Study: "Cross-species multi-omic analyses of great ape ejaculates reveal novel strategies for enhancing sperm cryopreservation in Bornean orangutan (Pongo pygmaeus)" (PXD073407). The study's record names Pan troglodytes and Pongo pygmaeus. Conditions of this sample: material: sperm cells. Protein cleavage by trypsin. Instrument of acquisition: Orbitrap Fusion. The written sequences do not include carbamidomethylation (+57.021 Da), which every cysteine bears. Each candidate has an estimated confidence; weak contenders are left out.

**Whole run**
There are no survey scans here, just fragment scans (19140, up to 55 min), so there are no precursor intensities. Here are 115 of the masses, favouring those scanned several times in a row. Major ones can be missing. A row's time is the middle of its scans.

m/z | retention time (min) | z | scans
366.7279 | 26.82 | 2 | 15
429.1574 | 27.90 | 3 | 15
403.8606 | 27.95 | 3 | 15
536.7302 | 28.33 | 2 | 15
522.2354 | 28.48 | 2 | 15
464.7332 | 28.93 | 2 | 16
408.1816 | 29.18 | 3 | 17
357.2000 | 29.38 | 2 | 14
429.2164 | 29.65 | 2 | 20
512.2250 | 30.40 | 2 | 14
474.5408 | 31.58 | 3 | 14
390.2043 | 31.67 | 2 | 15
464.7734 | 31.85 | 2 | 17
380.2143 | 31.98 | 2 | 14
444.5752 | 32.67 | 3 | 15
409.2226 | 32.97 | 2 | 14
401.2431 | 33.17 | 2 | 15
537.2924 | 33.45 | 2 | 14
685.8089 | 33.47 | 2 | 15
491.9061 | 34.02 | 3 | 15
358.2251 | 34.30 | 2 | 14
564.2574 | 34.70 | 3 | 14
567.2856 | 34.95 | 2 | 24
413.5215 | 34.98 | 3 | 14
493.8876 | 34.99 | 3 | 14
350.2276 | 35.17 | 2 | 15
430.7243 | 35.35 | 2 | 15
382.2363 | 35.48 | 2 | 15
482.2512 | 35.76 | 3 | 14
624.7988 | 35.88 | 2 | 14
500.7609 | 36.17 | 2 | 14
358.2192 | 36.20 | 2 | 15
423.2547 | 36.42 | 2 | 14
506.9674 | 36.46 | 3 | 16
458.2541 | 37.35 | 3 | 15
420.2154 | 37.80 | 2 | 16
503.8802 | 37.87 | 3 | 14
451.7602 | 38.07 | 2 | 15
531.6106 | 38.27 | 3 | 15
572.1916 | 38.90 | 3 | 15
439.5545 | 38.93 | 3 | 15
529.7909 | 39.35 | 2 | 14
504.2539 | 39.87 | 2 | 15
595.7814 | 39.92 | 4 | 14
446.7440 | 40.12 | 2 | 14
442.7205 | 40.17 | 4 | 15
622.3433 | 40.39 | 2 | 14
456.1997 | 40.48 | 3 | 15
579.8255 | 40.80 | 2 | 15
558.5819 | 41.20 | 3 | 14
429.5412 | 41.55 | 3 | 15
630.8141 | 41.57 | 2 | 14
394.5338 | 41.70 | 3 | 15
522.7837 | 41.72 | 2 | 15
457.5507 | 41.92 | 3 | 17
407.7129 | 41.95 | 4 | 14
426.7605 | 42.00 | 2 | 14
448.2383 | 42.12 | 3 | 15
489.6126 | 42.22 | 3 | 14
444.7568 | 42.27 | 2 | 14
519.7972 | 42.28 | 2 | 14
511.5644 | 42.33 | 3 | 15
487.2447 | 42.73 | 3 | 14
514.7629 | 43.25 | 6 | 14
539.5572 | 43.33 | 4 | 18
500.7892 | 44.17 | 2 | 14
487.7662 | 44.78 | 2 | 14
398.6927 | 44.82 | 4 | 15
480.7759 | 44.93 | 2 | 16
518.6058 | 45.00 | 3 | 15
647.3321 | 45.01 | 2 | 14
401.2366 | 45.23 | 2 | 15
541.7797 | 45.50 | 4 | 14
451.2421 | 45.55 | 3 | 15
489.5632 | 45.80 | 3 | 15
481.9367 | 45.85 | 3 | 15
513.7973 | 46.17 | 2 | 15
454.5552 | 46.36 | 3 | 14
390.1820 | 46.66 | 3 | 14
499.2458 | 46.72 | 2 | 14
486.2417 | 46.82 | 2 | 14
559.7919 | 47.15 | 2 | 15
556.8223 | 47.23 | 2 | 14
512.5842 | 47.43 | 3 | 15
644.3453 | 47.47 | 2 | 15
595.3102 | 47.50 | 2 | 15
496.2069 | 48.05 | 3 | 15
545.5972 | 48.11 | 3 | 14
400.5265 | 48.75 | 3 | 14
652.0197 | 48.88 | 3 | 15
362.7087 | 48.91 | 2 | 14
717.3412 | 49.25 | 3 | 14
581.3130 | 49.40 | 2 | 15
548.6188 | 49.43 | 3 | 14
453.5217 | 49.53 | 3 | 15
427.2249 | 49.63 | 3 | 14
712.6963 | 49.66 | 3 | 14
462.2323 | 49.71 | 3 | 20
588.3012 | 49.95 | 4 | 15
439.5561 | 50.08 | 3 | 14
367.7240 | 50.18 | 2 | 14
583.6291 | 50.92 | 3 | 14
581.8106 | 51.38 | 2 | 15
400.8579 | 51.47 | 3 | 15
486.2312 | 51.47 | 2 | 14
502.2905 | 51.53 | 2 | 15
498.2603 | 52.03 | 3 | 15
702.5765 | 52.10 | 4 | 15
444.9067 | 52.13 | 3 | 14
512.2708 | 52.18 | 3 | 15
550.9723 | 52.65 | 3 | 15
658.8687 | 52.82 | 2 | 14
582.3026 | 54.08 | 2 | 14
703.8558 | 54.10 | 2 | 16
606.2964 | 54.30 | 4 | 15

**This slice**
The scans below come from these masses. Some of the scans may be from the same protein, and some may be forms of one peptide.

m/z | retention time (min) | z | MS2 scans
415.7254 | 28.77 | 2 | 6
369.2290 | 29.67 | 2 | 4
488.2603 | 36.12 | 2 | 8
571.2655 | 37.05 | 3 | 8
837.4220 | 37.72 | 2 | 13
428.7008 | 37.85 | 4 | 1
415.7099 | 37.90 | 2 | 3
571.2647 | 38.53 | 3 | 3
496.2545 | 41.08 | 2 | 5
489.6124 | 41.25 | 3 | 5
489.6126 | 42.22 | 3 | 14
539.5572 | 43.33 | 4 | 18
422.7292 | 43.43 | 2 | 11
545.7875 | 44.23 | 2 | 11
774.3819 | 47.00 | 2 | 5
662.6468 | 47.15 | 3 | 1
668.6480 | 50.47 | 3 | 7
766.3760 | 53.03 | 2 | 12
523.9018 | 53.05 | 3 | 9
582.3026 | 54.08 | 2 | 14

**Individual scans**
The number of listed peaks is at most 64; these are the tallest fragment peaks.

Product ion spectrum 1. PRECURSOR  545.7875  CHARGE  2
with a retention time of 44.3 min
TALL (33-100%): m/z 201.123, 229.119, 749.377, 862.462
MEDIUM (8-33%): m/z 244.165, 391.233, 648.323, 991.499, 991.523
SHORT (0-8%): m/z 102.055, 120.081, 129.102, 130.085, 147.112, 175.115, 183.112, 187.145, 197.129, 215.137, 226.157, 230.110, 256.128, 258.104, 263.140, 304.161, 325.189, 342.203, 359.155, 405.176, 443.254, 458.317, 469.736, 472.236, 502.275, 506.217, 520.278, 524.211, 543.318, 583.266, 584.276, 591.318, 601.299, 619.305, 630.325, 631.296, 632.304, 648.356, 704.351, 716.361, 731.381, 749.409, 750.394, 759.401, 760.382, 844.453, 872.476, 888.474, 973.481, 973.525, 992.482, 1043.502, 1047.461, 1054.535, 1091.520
Explained peaks: Imm-E at 102.055; Imm-F at 120.081; y1-H2O at 129.102; y1-NH3 at 130.085; y1 at 147.112; LT-CO internal at 187.145; LT-H2O internal at 197.129; a2 at 201.123; LT internal at 215.137; b2 at 229.119; y2 at 244.165; b3 at 342.203; TQE internal at 359.155; y3 at 391.233; QEF internal at 405.176; b4 at 443.254; ELTQ internal at 472.236; y4-H2O at 502.275; y4 at 520.278; y5-H2O at 630.325; y5 at 648.323; y6-H2O at 731.381; y6 at 749.377; y7-H2O at 844.453; y7 at 862.462; y8-H2O at 973.481; y8 at 991.499
Suggested sequence: VELTQEFPK (confident, 99%)

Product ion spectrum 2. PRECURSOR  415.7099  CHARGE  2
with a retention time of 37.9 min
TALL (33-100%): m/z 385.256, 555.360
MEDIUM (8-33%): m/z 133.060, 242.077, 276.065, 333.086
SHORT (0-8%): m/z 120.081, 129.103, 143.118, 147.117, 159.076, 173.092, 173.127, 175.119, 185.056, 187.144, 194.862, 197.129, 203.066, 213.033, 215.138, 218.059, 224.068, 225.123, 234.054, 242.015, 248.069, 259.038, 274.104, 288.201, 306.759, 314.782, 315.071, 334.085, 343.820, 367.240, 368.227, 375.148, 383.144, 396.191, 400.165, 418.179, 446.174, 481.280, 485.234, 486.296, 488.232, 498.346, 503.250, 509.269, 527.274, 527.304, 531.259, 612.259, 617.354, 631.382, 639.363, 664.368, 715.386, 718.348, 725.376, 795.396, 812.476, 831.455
Explained peaks: y1 at 175.119; CG internal at 218.059; a2 at 248.069; b2 at 276.065; y2 at 288.201; b3-H2O at 315.071; b3 at 333.086; y3-NH3 at 368.227; y3 at 385.256; b4 at 446.174; y4 at 498.346; y5 at 555.360; y6 at 715.386
Suggested sequence: DCGIPLR (confident, 99%)

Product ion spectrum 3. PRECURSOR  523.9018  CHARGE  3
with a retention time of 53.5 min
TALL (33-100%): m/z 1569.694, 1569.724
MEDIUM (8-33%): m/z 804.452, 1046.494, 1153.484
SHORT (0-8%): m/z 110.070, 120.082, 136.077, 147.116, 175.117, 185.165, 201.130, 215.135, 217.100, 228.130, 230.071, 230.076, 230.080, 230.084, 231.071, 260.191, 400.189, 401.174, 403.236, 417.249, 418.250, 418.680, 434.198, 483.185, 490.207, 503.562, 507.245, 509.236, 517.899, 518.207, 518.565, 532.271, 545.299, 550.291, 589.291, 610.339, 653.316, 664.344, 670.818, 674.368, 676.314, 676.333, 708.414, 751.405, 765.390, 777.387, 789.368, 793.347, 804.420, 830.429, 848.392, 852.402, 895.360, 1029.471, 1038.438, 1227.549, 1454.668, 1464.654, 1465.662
Explained peaks: y1 at 175.117; b2 at 230.076; b4 at 400.189; y3 at 417.249; parent-H2O+++ at 517.899; y4 at 532.271; y5 at 589.291; y12++ at 670.818; y6 at 676.333; y7 at 777.387; b7 at 793.347; b10 at 1038.438; b11 at 1153.484; y11 at 1227.549; y13 at 1454.668; parent at 1569.694
Suggested sequence: DNLGIIETSGDIER + a calcium ion in place of two protons (+37.947 Da) (site open) (probable, 90%)

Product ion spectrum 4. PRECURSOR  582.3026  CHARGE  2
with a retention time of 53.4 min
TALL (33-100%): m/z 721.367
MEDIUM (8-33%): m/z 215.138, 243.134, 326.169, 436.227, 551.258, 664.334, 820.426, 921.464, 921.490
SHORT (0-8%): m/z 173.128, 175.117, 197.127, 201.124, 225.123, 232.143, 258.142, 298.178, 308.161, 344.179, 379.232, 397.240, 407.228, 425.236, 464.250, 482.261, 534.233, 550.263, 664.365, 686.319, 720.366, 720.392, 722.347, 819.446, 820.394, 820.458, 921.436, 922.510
Explained peaks: TV-CO internal at 173.128; y1 at 175.117; TV internal at 201.124; a2 at 215.138; b2-H2O at 225.123; y2 at 232.143; b2 at 243.134; TVG internal at 258.142; b3-H2O at 326.169; b3 at 344.179; b4-H2O at 425.236; y4 at 436.227; b5-H2O at 482.261; y5-NH3 at 534.233; y5 at 551.258; y6 at 664.334; y7 at 721.367; y8 at 820.426; y9 at 921.490
Suggested sequence: ELTVGIN[+0.9840]GFGR (confident, 99%)

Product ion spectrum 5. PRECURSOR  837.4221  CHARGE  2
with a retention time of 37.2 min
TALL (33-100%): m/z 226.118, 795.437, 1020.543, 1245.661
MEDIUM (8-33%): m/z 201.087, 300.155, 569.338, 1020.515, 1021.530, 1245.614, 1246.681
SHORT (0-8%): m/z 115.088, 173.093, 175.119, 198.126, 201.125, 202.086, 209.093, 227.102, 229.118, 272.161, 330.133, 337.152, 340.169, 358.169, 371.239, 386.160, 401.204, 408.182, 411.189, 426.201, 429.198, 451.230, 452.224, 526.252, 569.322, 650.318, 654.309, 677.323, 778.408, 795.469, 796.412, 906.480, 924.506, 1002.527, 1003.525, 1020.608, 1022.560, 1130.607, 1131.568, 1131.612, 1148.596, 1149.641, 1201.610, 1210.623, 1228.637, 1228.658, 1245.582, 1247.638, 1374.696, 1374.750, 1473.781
Explained peaks: a2 at 173.093; y1 at 175.119; b2 at 201.087; EV-CO internal at 201.125; EP-H2O internal at 209.093; PQ internal at 226.118; EP internal at 227.102; EV internal at 229.118; a3 at 272.161; b3 at 300.155; y3 at 371.239; a4 at 401.204; b4-H2O at 411.189; b4 at 429.198; PQPQ internal at 451.230; b5 at 526.252; y5 at 569.338; PQPEPT internal at 650.318; b6 at 654.309; PQPQPE internal at 677.323; y7-NH3 at 778.408; y7 at 795.437; y8-NH3 at 906.480; y9-H2O at 1002.527; y9-NH3 at 1003.525; y9 at 1020.543; y10-H2O at 1130.607; y10-NH3 at 1131.568; y10-H2O iso1 at 1131.612; y10 at 1148.596; y11-NH3 at 1228.637; y11 at 1245.661; y12 at 1374.696; y13 at 1473.781
Suggested sequence: AEVEPQPQPEPTPVR (confident, 99%)

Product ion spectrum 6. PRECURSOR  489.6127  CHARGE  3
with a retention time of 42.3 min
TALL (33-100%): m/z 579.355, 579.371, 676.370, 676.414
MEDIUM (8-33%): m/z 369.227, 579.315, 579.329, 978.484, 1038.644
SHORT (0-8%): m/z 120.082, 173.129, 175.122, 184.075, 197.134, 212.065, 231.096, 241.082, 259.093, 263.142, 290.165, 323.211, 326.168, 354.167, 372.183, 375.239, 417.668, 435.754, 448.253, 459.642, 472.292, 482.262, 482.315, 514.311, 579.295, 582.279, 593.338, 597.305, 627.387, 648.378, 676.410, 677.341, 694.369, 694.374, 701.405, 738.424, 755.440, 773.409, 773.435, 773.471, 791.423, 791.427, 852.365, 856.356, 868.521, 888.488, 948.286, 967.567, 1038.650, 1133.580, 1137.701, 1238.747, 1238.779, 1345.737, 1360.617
Explained peaks: y1 at 175.122; a2 at 231.096; b2-H2O at 241.082; b2 at 259.093; b5-H2O++ at 290.165; KPP internal at 323.211; b3-H2O at 354.167; y3 at 369.227; b3 at 372.183; b4-H2O at 482.262; y4 at 482.315; b5-H2O at 579.315; y5 at 579.355; b6-H2O at 676.370; y6 at 676.414; b6-NH3 at 677.341; b6 at 694.374; b7-H2O at 773.409; y7 at 773.471; b7 at 791.427; b8 at 888.488; y9 at 967.567
Suggested sequence: EEIKPPPPPLPPR (confident, 99%)

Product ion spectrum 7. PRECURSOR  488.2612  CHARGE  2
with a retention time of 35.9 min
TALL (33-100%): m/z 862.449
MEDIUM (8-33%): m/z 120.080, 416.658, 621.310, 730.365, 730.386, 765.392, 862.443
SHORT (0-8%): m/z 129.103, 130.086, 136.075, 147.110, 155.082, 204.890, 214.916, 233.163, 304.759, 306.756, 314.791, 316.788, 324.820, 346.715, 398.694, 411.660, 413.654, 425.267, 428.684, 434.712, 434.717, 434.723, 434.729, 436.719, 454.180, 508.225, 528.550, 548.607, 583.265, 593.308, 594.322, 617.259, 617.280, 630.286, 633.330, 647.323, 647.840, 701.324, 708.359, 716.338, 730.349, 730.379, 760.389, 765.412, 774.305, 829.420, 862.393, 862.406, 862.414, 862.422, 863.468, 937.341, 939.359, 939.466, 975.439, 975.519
Explained peaks: Imm-F at 120.080; y1-H2O at 129.103; y1-NH3 at 130.086; y1 at 147.110; y5 at 594.322; y6 at 708.359; b7 at 730.349; y7 at 765.392; b8 at 829.420; y8 at 862.443; parent at 975.519
Suggested sequence: IPGNSNFVK (confident, 99%)

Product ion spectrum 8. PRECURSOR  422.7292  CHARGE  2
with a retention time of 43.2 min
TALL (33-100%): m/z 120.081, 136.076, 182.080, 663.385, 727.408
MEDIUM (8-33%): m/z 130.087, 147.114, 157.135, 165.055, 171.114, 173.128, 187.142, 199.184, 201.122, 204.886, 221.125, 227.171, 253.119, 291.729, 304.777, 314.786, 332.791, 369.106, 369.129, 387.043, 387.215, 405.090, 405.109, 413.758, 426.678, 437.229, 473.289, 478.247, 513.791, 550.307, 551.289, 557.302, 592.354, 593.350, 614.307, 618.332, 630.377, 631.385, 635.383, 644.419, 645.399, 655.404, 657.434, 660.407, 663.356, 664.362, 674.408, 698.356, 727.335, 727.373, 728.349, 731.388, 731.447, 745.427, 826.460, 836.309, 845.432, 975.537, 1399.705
Explained peaks: nothing assigned
Suggested sequence: unassigned

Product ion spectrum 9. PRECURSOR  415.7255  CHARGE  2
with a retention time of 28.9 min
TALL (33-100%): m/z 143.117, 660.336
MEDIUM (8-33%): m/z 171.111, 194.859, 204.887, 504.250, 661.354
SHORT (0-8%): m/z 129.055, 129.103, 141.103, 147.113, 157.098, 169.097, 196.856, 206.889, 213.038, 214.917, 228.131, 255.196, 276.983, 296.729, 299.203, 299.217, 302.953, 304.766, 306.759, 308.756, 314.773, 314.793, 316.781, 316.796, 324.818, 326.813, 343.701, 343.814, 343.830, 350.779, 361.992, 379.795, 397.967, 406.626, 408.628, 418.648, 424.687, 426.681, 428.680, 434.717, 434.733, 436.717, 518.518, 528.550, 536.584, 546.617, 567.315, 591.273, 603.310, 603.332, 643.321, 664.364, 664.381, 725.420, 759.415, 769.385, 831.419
Explained peaks: VG-CO internal at 129.103; a2 at 143.117; VG internal at 157.098; b2 at 171.111; b3 at 228.131; y4 at 504.250; y5 at 603.310; y6-NH3 at 643.321; y6 at 660.336; y7 at 759.415
Suggested sequence: AVGVSNQR (probable, 85%)

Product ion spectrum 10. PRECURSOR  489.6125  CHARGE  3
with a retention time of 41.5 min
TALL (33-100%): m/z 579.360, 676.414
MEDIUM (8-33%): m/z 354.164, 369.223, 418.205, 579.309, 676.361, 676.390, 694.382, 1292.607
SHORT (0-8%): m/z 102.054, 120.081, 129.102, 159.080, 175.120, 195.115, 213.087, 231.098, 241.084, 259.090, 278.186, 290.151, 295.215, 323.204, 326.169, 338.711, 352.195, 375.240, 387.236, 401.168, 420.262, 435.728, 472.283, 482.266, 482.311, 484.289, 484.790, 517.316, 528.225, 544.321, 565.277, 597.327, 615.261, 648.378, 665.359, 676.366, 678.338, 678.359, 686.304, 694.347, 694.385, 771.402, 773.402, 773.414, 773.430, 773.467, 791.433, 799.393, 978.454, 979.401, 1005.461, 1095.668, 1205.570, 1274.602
Same precursor as scan 6. Recurring here: scan 6's b6, b7, y1, y3, y4, y5, y6 and y7.
Explained peaks: a1 at 102.054; y1 at 175.120; PP internal at 195.115; a2 at 231.098; b2-H2O at 241.084; b2 at 259.090; y6++ at 338.711; y3-NH3 at 352.195; b3-H2O at 354.164; y3 at 369.223; y7++ at 387.236; KPPP internal at 420.262; b4-H2O at 482.266; y4 at 482.311; y9++ at 484.289; b5-H2O at 579.309; y5 at 579.360; b5 at 597.327; b6-H2O at 676.366; y6 at 676.414; b6 at 694.382; b7-H2O at 773.414; y7 at 773.467; b7 at 791.433; y10 at 1095.668
Suggested sequence: EEIKPPPPPLPPR (confident, 99%)

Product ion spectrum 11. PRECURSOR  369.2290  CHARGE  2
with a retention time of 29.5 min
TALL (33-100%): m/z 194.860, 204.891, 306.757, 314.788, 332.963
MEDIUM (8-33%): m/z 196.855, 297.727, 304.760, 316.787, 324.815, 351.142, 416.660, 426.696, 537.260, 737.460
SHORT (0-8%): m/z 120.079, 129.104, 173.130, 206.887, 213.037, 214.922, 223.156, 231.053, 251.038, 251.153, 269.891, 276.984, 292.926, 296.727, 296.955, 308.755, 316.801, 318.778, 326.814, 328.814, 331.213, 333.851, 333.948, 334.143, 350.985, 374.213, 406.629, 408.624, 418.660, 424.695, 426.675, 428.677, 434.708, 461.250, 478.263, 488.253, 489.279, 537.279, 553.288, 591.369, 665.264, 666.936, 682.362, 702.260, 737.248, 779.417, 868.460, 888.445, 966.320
Explained peaks: nothing assigned
Suggested sequence: none found

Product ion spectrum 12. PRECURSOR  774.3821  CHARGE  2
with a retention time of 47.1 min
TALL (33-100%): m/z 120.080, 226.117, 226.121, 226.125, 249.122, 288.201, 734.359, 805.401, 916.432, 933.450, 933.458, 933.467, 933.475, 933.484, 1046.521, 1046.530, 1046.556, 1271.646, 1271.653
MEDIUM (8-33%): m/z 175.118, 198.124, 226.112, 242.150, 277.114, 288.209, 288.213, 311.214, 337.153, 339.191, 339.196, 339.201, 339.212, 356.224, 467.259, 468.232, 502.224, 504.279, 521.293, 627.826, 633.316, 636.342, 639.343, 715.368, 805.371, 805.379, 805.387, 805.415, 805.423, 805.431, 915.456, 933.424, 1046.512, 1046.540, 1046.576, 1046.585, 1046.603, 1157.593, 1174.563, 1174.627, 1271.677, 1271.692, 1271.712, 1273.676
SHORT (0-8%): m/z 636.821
Explained peaks: Imm-F at 120.080; y1 at 175.118; a2 at 249.122; b2 at 277.114; y2 at 288.201; PQI internal at 339.201; PQIQ internal at 467.259; b4 at 502.224; y4 at 504.279; y11-NH3++ at 627.826; y5 at 633.316; y11++ at 636.342; PQIQAT internal at 639.343; y6 at 734.359; y7 at 805.401; b8 at 915.456; y8-NH3 at 916.432; y8 at 933.467; y9 at 1046.540; y10-NH3 at 1157.593; y10 at 1174.627; y11 at 1271.653
Suggested sequence: FEPQIQATESEIR (confident, 99%)

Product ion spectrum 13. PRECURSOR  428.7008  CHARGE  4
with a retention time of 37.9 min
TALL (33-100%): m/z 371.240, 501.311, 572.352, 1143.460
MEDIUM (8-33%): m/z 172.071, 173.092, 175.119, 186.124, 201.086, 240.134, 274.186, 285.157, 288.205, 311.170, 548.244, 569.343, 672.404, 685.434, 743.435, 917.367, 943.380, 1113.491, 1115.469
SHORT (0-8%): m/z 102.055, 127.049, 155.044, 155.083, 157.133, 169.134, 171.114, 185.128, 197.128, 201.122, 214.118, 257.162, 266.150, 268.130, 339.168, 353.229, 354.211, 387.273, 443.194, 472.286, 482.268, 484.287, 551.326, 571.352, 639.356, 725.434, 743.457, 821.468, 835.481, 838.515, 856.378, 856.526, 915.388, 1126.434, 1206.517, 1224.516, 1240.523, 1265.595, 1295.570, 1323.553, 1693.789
Relative to scan 5, this peptide measures about 37.94 Da heavier. The peaks in common include scan 5's b2, y1, y3 and y5.
Explained peaks: Imm-E at 102.055; PV-CO internal at 169.134; a2 at 173.092; y1 at 175.119; y3++ at 186.124; PV internal at 197.128; b2 at 201.086; y2-NH3 at 257.162; y2 at 274.186; y3-H2O at 353.229; y3-NH3 at 354.211; y3 at 371.240; y4 at 472.286; y5-H2O at 551.326; y5 at 569.343; b8 at 917.367; a10 at 1115.469; b10-NH3 at 1126.434; b10 at 1143.460; b11 at 1240.523; b12-H2O at 1323.553
Suggested sequence: AEVEPQPQPEPTPVR with a calcium ion in place of two protons (+37.947 Da); the site is not settled (probable, 90%)

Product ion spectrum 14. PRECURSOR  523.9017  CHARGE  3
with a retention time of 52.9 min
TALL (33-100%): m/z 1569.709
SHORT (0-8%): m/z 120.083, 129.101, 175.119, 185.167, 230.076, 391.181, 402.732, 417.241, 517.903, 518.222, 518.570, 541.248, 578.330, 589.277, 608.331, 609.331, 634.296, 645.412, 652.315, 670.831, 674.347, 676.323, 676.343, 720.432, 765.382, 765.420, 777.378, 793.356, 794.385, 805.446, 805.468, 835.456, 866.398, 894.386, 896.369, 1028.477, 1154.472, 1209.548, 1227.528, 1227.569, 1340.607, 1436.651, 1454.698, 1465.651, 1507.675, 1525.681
Same precursor as scan 3. Shared peaks include that scan's b7, y1, y3, y6, y7, y11, y12++ and y13.
Explained peaks: y1 at 175.119; b2 at 230.076; y3 at 417.241; parent-H2O+++ at 517.903; parent-NH3+++ at 518.222; b6-H2O at 608.331; b6-NH3 at 609.331; y12++ at 670.831; y6 at 676.323; y7 at 777.378; b7 at 793.356; a8 at 866.398; b8 at 894.386; y11-H2O at 1209.548; y11 at 1227.569; y13-H2O at 1436.651; y13 at 1454.698; parent at 1569.709
Suggested sequence: DNLGIIETSGDIER with a calcium ion in place of two protons (+37.947 Da) (unlocalised) (probable, 90%)

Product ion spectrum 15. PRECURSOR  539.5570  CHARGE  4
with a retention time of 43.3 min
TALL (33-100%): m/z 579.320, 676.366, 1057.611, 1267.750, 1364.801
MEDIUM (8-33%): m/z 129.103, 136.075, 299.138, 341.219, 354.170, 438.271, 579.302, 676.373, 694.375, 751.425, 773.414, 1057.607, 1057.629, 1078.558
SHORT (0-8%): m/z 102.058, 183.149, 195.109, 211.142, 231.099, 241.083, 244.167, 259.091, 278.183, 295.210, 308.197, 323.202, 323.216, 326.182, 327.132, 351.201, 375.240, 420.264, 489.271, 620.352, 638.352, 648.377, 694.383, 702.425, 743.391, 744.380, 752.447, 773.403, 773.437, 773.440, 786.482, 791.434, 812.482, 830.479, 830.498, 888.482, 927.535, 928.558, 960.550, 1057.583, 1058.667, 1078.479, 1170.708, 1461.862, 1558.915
Compared with scan 6, the neutral mass is about 688.38 Da heavier. The peaks in common include scan 6's b2, b6, b7 and b8. Moved by the same mass: scan 6's y3 to 1057.611 (y10 here), y4 to 1170.708 (y11 here), y5 to 1267.750 (y12 here), y6 to 1364.801 (y13 here), y7 to 1461.862 (y14 here).
Explained peaks: y1-H2O at 129.103; PL-CO internal at 183.149; PL internal at 211.142; a2 at 231.099; b2-H2O at 241.083; y2 at 244.167; b2 at 259.091; PPL internal at 308.197; y3 at 341.219; b3-H2O at 354.170; y4-H2O at 420.264; y4 at 438.271; b5-H2O at 579.320; PPRPAT internal at 620.352; b12-NH3++ at 638.352; b6-H2O at 676.366; b6 at 694.375; b7-H2O at 773.414; b14++ at 773.440; b7 at 791.434; b8 at 888.482; y9 at 960.550; y10 at 1057.611; y11 at 1170.708; y12 at 1267.750; y13 at 1364.801; y14 at 1461.862; y15 at 1558.915
Suggested sequence: EEIKPPPPPLPPRPATPPPK (confident, 99%)

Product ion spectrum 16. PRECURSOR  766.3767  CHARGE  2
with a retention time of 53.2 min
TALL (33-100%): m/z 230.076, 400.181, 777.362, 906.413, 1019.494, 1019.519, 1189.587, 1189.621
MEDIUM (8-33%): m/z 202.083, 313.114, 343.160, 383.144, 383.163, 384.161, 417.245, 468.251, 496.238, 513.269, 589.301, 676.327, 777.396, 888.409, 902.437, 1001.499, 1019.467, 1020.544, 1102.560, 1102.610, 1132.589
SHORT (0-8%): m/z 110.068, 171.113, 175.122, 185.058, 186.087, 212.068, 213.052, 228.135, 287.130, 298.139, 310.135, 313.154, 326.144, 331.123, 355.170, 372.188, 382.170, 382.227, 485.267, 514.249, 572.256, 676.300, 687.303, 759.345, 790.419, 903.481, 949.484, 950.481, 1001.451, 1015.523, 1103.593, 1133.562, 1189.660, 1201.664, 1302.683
Against scan 14, the neutral mass is about 37.94 Da lighter. Shared peaks include that scan's b2, y1, y3, y6 and y7. Moved by the same mass: that scan's y11 to 1189.621.
Explained peaks: LG internal at 171.113; y1 at 175.122; a2 at 202.083; b2-H2O at 212.068; b2-NH3 at 213.052; NL internal at 228.135; b2 at 230.076; y2-NH3 at 287.130; b3 at 343.160; a4 at 372.188; b4-H2O at 382.170; b4-NH3 at 383.163; b4 at 400.181; y3 at 417.245; b5-NH3 at 496.238; b5 at 513.269; y5-NH3 at 572.256; y5 at 589.301; y6 at 676.327; y7 at 777.362; y8-H2O at 888.409; y8 at 906.413; y9-H2O at 1001.499; y9 at 1019.494; y10 at 1132.589; y11 at 1189.621; y12 at 1302.683
Suggested sequence: DNLGIIETSGDIER (confident, 99%)

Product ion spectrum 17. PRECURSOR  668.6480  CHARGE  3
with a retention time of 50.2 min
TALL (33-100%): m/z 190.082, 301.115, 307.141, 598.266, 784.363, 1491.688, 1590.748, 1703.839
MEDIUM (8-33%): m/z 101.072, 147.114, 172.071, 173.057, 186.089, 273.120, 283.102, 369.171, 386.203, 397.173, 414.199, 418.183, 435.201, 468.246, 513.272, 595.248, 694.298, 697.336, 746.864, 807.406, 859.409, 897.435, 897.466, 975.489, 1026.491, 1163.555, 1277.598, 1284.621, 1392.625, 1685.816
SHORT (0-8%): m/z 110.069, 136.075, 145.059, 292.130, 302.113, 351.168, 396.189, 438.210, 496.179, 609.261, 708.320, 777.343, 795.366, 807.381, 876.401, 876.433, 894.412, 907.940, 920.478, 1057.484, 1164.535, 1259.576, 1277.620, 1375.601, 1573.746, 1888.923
Explained peaks: Imm-Q at 101.072; Imm-H at 110.069; Imm-Y at 136.075; a2 at 145.059; y1 at 147.114; b2 at 173.057; GQ internal at 186.089; a3 at 273.120; b3-H2O at 283.102; YQ internal at 292.130; b3 at 301.115; y2 at 307.141; a4 at 386.203; b4-H2O at 396.189; b4-NH3 at 397.173; b4 at 414.199; y3-NH3 at 418.183; y3 at 435.201; DNHE internal at 496.179; b5 at 513.272; y4 at 598.266; y5 at 697.336; y6 at 784.363; y15-NH3++ at 907.940; y8 at 1026.491; y9 at 1163.555; y10-H2O at 1259.576; y10 at 1277.598; y11-NH3 at 1375.601; y11 at 1392.625; y12 at 1491.688; y13-NH3 at 1573.746; y13 at 1590.748; y14-H2O at 1685.816; y14 at 1703.839; y16 at 1888.923
Suggested sequence: N[+0.9840]GQLVVDNHEISVYQCK (likely, 75%) / NGQ[+0.9840]LVVDNHEISVYQCK (unlikely, 25%)
These differ only in where the modification sits.

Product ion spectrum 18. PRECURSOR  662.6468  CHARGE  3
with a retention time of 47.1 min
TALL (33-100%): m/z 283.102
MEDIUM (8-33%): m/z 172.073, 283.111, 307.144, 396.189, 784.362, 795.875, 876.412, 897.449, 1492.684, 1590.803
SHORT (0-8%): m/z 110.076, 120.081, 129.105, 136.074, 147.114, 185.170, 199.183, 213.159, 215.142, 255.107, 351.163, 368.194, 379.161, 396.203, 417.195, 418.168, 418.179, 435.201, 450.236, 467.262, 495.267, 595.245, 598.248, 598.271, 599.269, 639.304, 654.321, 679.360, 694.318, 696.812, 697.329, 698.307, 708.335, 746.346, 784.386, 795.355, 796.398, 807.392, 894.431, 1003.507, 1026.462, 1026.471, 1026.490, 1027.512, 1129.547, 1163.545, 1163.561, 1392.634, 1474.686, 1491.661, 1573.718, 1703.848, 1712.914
Explained peaks: Imm-Y at 136.074; y1 at 147.114; b2 at 172.073; LV internal at 213.159; a3 at 255.107; b3 at 283.102; y2 at 307.144; a4 at 368.194; b4-NH3 at 379.161; b4 at 396.189; y3-NH3 at 418.179; y3 at 435.201; y4 at 598.271; y10++ at 639.304; y11++ at 696.812; y5 at 697.329; y12++ at 746.346; y6 at 784.362; y13++ at 795.875; y7 at 897.449; y8 at 1026.490; y9 at 1163.545; y11 at 1392.634; y12-NH3 at 1474.686; y12 at 1491.661; y13-NH3 at 1573.718; y14 at 1703.848
Suggested sequence: NGQ[-17.0265]LVVDNHEISVYQCK (possible, 60%) / N[-17.0265]GQLVVDNHEISVYQCK (unlikely, 15%)
These differ only in where the modification sits.

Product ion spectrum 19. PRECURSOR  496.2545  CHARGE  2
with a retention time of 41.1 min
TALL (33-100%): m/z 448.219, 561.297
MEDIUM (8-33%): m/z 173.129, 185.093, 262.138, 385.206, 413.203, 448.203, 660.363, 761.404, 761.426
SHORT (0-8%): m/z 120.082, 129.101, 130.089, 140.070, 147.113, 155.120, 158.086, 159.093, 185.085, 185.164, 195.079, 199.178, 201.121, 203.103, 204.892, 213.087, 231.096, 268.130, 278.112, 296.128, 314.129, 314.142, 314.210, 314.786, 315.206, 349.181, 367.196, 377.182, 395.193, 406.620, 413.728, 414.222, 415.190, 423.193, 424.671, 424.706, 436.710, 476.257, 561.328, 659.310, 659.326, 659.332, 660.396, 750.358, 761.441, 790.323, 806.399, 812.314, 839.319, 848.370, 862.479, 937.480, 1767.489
Explained peaks: y1-H2O at 129.101; y1 at 147.113; Imm-W at 159.093; TV-CO internal at 173.129; TV internal at 201.121; a2 at 203.103; b2-H2O at 213.087; b2 at 231.096; y2 at 262.138; b3-H2O at 314.129; b4-H2O at 413.203; y3 at 448.219; y4 at 561.297; y5 at 660.363; y6 at 761.426; y7 at 862.479
Suggested sequence: ETTVIWDK (confident, 99%)

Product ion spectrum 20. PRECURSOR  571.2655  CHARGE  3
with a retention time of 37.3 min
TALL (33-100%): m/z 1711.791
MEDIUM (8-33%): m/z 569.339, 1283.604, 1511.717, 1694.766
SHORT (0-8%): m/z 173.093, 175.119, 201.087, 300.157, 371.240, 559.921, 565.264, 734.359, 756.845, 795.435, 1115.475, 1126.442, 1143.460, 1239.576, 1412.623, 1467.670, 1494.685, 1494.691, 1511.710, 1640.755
The same neutral mass as scan 13, at another charge. Recurring here: scan 13's b2, b10, y1, y3 and y5.
Explained peaks: a2 at 173.093; y1 at 175.119; b2 at 201.087; b3 at 300.157; y3 at 371.240; parent-H2O+++ at 565.264; y5 at 569.339; y7 at 795.435; b10-NH3 at 1126.442; b10 at 1143.460; y13-NH3 at 1494.691; y13 at 1511.717; y14 at 1640.755; parent at 1711.791
Suggested sequence: AEVEPQPQPEPTPVR + a calcium ion in place of two protons (+37.947 Da) (site open) (probable, 90%)

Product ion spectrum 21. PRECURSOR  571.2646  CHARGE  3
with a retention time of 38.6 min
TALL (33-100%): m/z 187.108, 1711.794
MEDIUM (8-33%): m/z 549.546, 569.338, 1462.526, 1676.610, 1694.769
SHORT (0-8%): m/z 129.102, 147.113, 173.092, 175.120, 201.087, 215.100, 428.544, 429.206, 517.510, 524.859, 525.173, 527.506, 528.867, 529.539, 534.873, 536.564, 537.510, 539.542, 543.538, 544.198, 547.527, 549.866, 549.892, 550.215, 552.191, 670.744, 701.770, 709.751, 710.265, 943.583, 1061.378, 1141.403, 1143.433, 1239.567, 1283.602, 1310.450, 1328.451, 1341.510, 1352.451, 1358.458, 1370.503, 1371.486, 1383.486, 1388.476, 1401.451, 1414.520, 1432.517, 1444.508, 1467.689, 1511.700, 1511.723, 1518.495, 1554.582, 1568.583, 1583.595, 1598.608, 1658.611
Explained peaks: nothing assigned
Suggested sequence: unknown

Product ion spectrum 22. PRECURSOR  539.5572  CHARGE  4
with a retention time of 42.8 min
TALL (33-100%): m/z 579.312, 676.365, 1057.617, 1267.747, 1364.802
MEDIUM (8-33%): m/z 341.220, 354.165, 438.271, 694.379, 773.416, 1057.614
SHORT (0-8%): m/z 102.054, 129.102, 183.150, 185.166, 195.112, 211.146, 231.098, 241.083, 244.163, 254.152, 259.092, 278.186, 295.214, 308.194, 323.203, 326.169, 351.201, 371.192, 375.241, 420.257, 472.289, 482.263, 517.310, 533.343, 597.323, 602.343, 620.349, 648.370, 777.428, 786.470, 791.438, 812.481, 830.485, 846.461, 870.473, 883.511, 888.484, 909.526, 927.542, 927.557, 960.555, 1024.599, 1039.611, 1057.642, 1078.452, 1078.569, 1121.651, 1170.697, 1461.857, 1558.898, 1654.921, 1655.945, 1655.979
Same precursor as scan 15. The peaks in common include scan 15's y4, y9, y10, y11, y12, y13, y14 and y15.
Explained peaks: a1 at 102.054; y1-H2O at 129.102; PL-CO internal at 183.150; PP internal at 195.112; PL internal at 211.146; a2 at 231.098; b2-H2O at 241.083; y2 at 244.163; b2 at 259.092; PPL internal at 308.194; y3 at 341.220; b3-H2O at 354.165; y4-H2O at 420.257; y4 at 438.271; b4-H2O at 482.263; b5-H2O at 579.312; b5 at 597.323; PPRPAT internal at 620.349; b6-H2O at 676.365; b6 at 694.379; b7-H2O at 773.416; b7 at 791.438; b8-H2O at 870.473; b8 at 888.484; y9 at 960.555; y10-H2O at 1039.611; y10 at 1057.614; y11 at 1170.697; y12 at 1267.747; y13 at 1364.802; y14 at 1461.857; y15 at 1558.898; y16 at 1655.979
Suggested sequence: EEIKPPPPPLPPRPATPPPK (confident, 99%)

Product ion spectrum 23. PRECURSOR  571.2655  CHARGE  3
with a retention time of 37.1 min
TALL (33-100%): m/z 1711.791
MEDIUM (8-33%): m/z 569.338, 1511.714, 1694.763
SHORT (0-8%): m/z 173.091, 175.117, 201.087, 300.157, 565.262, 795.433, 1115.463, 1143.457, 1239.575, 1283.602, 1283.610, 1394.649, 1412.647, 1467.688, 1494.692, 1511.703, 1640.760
Explained peaks: a2 at 173.091; y1 at 175.117; b2 at 201.087; b3 at 300.157; parent-H2O+++ at 565.262; y5 at 569.338; y7 at 795.433; a10 at 1115.463; b10 at 1143.457; y12-H2O at 1394.649; y12 at 1412.647; y13-NH3 at 1494.692; y13 at 1511.714; y14 at 1640.760; parent at 1711.791
Suggested sequence: AEVEPQPQPEPTPVR with a calcium ion in place of two protons (+37.947 Da); the site is not settled (possible, 40%)

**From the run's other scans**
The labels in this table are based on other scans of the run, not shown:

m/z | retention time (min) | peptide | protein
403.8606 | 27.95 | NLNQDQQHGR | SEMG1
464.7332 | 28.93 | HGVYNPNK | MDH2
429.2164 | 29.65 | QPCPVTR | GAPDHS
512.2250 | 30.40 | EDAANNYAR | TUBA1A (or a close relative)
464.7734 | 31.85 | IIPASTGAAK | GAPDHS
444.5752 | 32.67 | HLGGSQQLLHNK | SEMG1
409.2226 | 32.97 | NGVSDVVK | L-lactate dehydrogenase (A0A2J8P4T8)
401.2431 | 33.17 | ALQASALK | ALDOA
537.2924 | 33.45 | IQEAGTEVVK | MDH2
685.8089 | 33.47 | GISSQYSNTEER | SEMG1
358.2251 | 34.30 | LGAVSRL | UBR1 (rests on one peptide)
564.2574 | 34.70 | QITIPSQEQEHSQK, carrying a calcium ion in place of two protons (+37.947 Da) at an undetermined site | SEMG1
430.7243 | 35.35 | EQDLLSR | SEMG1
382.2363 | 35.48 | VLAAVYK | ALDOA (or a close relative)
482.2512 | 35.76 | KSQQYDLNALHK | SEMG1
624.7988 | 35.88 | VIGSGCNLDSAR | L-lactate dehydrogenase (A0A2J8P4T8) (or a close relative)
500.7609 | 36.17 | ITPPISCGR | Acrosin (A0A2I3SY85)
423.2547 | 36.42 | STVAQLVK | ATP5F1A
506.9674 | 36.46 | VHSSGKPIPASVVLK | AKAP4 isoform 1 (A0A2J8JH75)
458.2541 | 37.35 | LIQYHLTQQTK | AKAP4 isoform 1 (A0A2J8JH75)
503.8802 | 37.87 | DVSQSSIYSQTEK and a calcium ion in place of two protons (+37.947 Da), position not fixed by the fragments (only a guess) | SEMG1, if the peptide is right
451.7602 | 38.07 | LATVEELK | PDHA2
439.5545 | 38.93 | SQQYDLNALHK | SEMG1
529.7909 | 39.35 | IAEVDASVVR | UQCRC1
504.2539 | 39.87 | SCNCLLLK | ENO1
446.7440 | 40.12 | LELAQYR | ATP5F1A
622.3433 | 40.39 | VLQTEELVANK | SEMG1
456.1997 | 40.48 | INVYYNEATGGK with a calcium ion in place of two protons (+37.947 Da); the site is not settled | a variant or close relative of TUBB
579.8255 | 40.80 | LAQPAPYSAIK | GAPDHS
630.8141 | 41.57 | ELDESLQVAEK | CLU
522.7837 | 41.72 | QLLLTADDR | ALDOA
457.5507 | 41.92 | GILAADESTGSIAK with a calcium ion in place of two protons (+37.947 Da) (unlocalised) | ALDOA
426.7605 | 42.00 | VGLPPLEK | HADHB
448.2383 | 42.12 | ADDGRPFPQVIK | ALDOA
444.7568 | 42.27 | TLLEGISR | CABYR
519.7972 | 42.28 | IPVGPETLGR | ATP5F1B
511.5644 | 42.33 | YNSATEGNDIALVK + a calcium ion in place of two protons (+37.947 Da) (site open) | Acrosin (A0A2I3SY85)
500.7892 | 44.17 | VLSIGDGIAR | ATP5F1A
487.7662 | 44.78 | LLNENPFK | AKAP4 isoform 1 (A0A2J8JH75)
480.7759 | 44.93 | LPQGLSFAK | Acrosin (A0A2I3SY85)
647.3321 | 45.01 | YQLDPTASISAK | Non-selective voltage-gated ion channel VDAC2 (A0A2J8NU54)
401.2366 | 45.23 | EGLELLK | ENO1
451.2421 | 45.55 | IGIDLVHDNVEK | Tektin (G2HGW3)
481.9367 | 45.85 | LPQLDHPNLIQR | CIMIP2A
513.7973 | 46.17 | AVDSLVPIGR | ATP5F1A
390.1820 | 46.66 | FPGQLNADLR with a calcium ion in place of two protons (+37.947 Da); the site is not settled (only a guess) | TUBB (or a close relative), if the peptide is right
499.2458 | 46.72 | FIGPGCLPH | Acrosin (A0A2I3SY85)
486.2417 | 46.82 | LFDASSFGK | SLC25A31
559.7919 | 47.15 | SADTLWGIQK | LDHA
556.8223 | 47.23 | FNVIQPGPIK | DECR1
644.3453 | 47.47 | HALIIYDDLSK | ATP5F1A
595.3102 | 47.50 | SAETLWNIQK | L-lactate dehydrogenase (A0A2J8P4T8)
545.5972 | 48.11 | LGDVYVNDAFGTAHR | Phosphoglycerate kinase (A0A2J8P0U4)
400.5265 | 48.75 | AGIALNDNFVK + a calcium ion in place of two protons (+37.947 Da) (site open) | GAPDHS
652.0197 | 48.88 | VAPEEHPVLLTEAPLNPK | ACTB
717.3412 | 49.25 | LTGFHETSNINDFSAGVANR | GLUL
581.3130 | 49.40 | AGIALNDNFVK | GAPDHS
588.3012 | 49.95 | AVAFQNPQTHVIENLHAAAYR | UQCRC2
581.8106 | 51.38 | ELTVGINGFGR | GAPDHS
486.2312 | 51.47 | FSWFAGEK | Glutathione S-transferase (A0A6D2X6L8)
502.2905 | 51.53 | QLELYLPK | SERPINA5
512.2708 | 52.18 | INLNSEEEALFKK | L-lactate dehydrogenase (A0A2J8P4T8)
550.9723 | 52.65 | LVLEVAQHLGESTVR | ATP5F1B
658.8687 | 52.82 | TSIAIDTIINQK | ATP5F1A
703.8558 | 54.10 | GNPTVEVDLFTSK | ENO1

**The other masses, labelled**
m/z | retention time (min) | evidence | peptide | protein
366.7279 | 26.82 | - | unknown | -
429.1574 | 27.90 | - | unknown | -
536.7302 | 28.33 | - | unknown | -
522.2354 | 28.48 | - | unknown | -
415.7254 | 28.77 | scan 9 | AVGVSNQR | GK2
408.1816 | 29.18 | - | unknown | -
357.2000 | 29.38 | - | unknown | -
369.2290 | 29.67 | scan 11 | unknown | -
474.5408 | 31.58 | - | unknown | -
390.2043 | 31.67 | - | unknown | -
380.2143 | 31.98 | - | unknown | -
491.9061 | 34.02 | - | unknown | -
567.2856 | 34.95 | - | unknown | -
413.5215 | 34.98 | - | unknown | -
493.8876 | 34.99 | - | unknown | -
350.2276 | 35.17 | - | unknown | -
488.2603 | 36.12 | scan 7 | IPGNSNFVK | GK2
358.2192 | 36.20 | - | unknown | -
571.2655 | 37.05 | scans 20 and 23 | AEVEPQPQPEPTPVR plus a calcium ion in place of two protons (+37.947 Da), site not determined | GAPDHS
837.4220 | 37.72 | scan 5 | AEVEPQPQPEPTPVR | GAPDHS
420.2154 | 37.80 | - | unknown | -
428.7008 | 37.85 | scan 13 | AEVEPQPQPEPTPVR, carrying a calcium ion in place of two protons (+37.947 Da) at an undetermined site | GAPDHS
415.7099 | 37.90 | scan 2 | DCGIPLR | GK2
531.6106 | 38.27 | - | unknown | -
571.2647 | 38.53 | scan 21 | unknown | -
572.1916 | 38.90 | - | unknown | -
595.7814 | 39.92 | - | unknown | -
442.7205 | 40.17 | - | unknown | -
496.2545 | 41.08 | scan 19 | ETTVIWDK | GK2
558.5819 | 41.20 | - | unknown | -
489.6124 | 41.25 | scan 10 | EEIKPPPPPLPPR | GAPDHS
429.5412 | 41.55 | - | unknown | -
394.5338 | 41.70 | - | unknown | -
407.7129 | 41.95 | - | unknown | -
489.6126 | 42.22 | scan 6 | EEIKPPPPPLPPR | GAPDHS
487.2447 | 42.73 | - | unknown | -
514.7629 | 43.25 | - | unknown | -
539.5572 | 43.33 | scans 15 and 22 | EEIKPPPPPLPPRPATPPPK | GAPDHS
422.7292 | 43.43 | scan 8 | unknown | -
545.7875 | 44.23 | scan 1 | VELTQEFPK | GK2
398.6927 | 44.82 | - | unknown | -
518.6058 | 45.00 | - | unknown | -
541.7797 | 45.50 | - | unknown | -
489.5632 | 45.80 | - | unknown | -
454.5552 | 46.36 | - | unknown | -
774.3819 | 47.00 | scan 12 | FEPQIQATESEIR | GK2
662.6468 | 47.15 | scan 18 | NGQ[-17.0265]LVVDNHEISVYQCK (uncertain) | GAPDHS, if the peptide is right
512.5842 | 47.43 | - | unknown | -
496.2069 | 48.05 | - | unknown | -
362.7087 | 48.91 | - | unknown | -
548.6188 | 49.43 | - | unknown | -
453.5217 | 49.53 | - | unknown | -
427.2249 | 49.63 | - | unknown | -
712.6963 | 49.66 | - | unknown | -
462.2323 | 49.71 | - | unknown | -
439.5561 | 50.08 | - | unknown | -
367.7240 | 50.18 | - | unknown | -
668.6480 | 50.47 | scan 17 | N[+0.9840]GQLVVDNHEISVYQCK (site uncertain) | GAPDHS
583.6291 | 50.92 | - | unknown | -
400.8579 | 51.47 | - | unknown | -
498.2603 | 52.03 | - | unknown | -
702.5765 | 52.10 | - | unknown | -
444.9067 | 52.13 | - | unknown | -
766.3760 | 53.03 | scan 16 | DNLGIIETSGDIER | GK2
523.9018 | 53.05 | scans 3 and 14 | DNLGIIETSGDIER, carrying a calcium ion in place of two protons (+37.947 Da) at an undetermined site | GK2
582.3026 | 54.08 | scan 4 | ELTVGIN[+0.9840]GFGR | GAPDHS
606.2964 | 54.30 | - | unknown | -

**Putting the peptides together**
- Scans 1, 2, 3, 7, 9, 12, 14, 16 and 19: 7 peptides of glycerol kinase (GK2, H2RF88). These scans cover residues 41-49, 87-102, 130-138, 334-347, 414-420 and 487-499 of its 553 residues.
- Scans 4, 5, 6, 10, 13, 15, 17, 20 and 22: 5 peptides of Glyceraldehyde-3-phosphate dehydrogenase (GAPDHS, H2QG30). These scans cover residues 34-68, 75-85 and 135-151 of its 408 residues. Scans 18 and 23 may belong here too.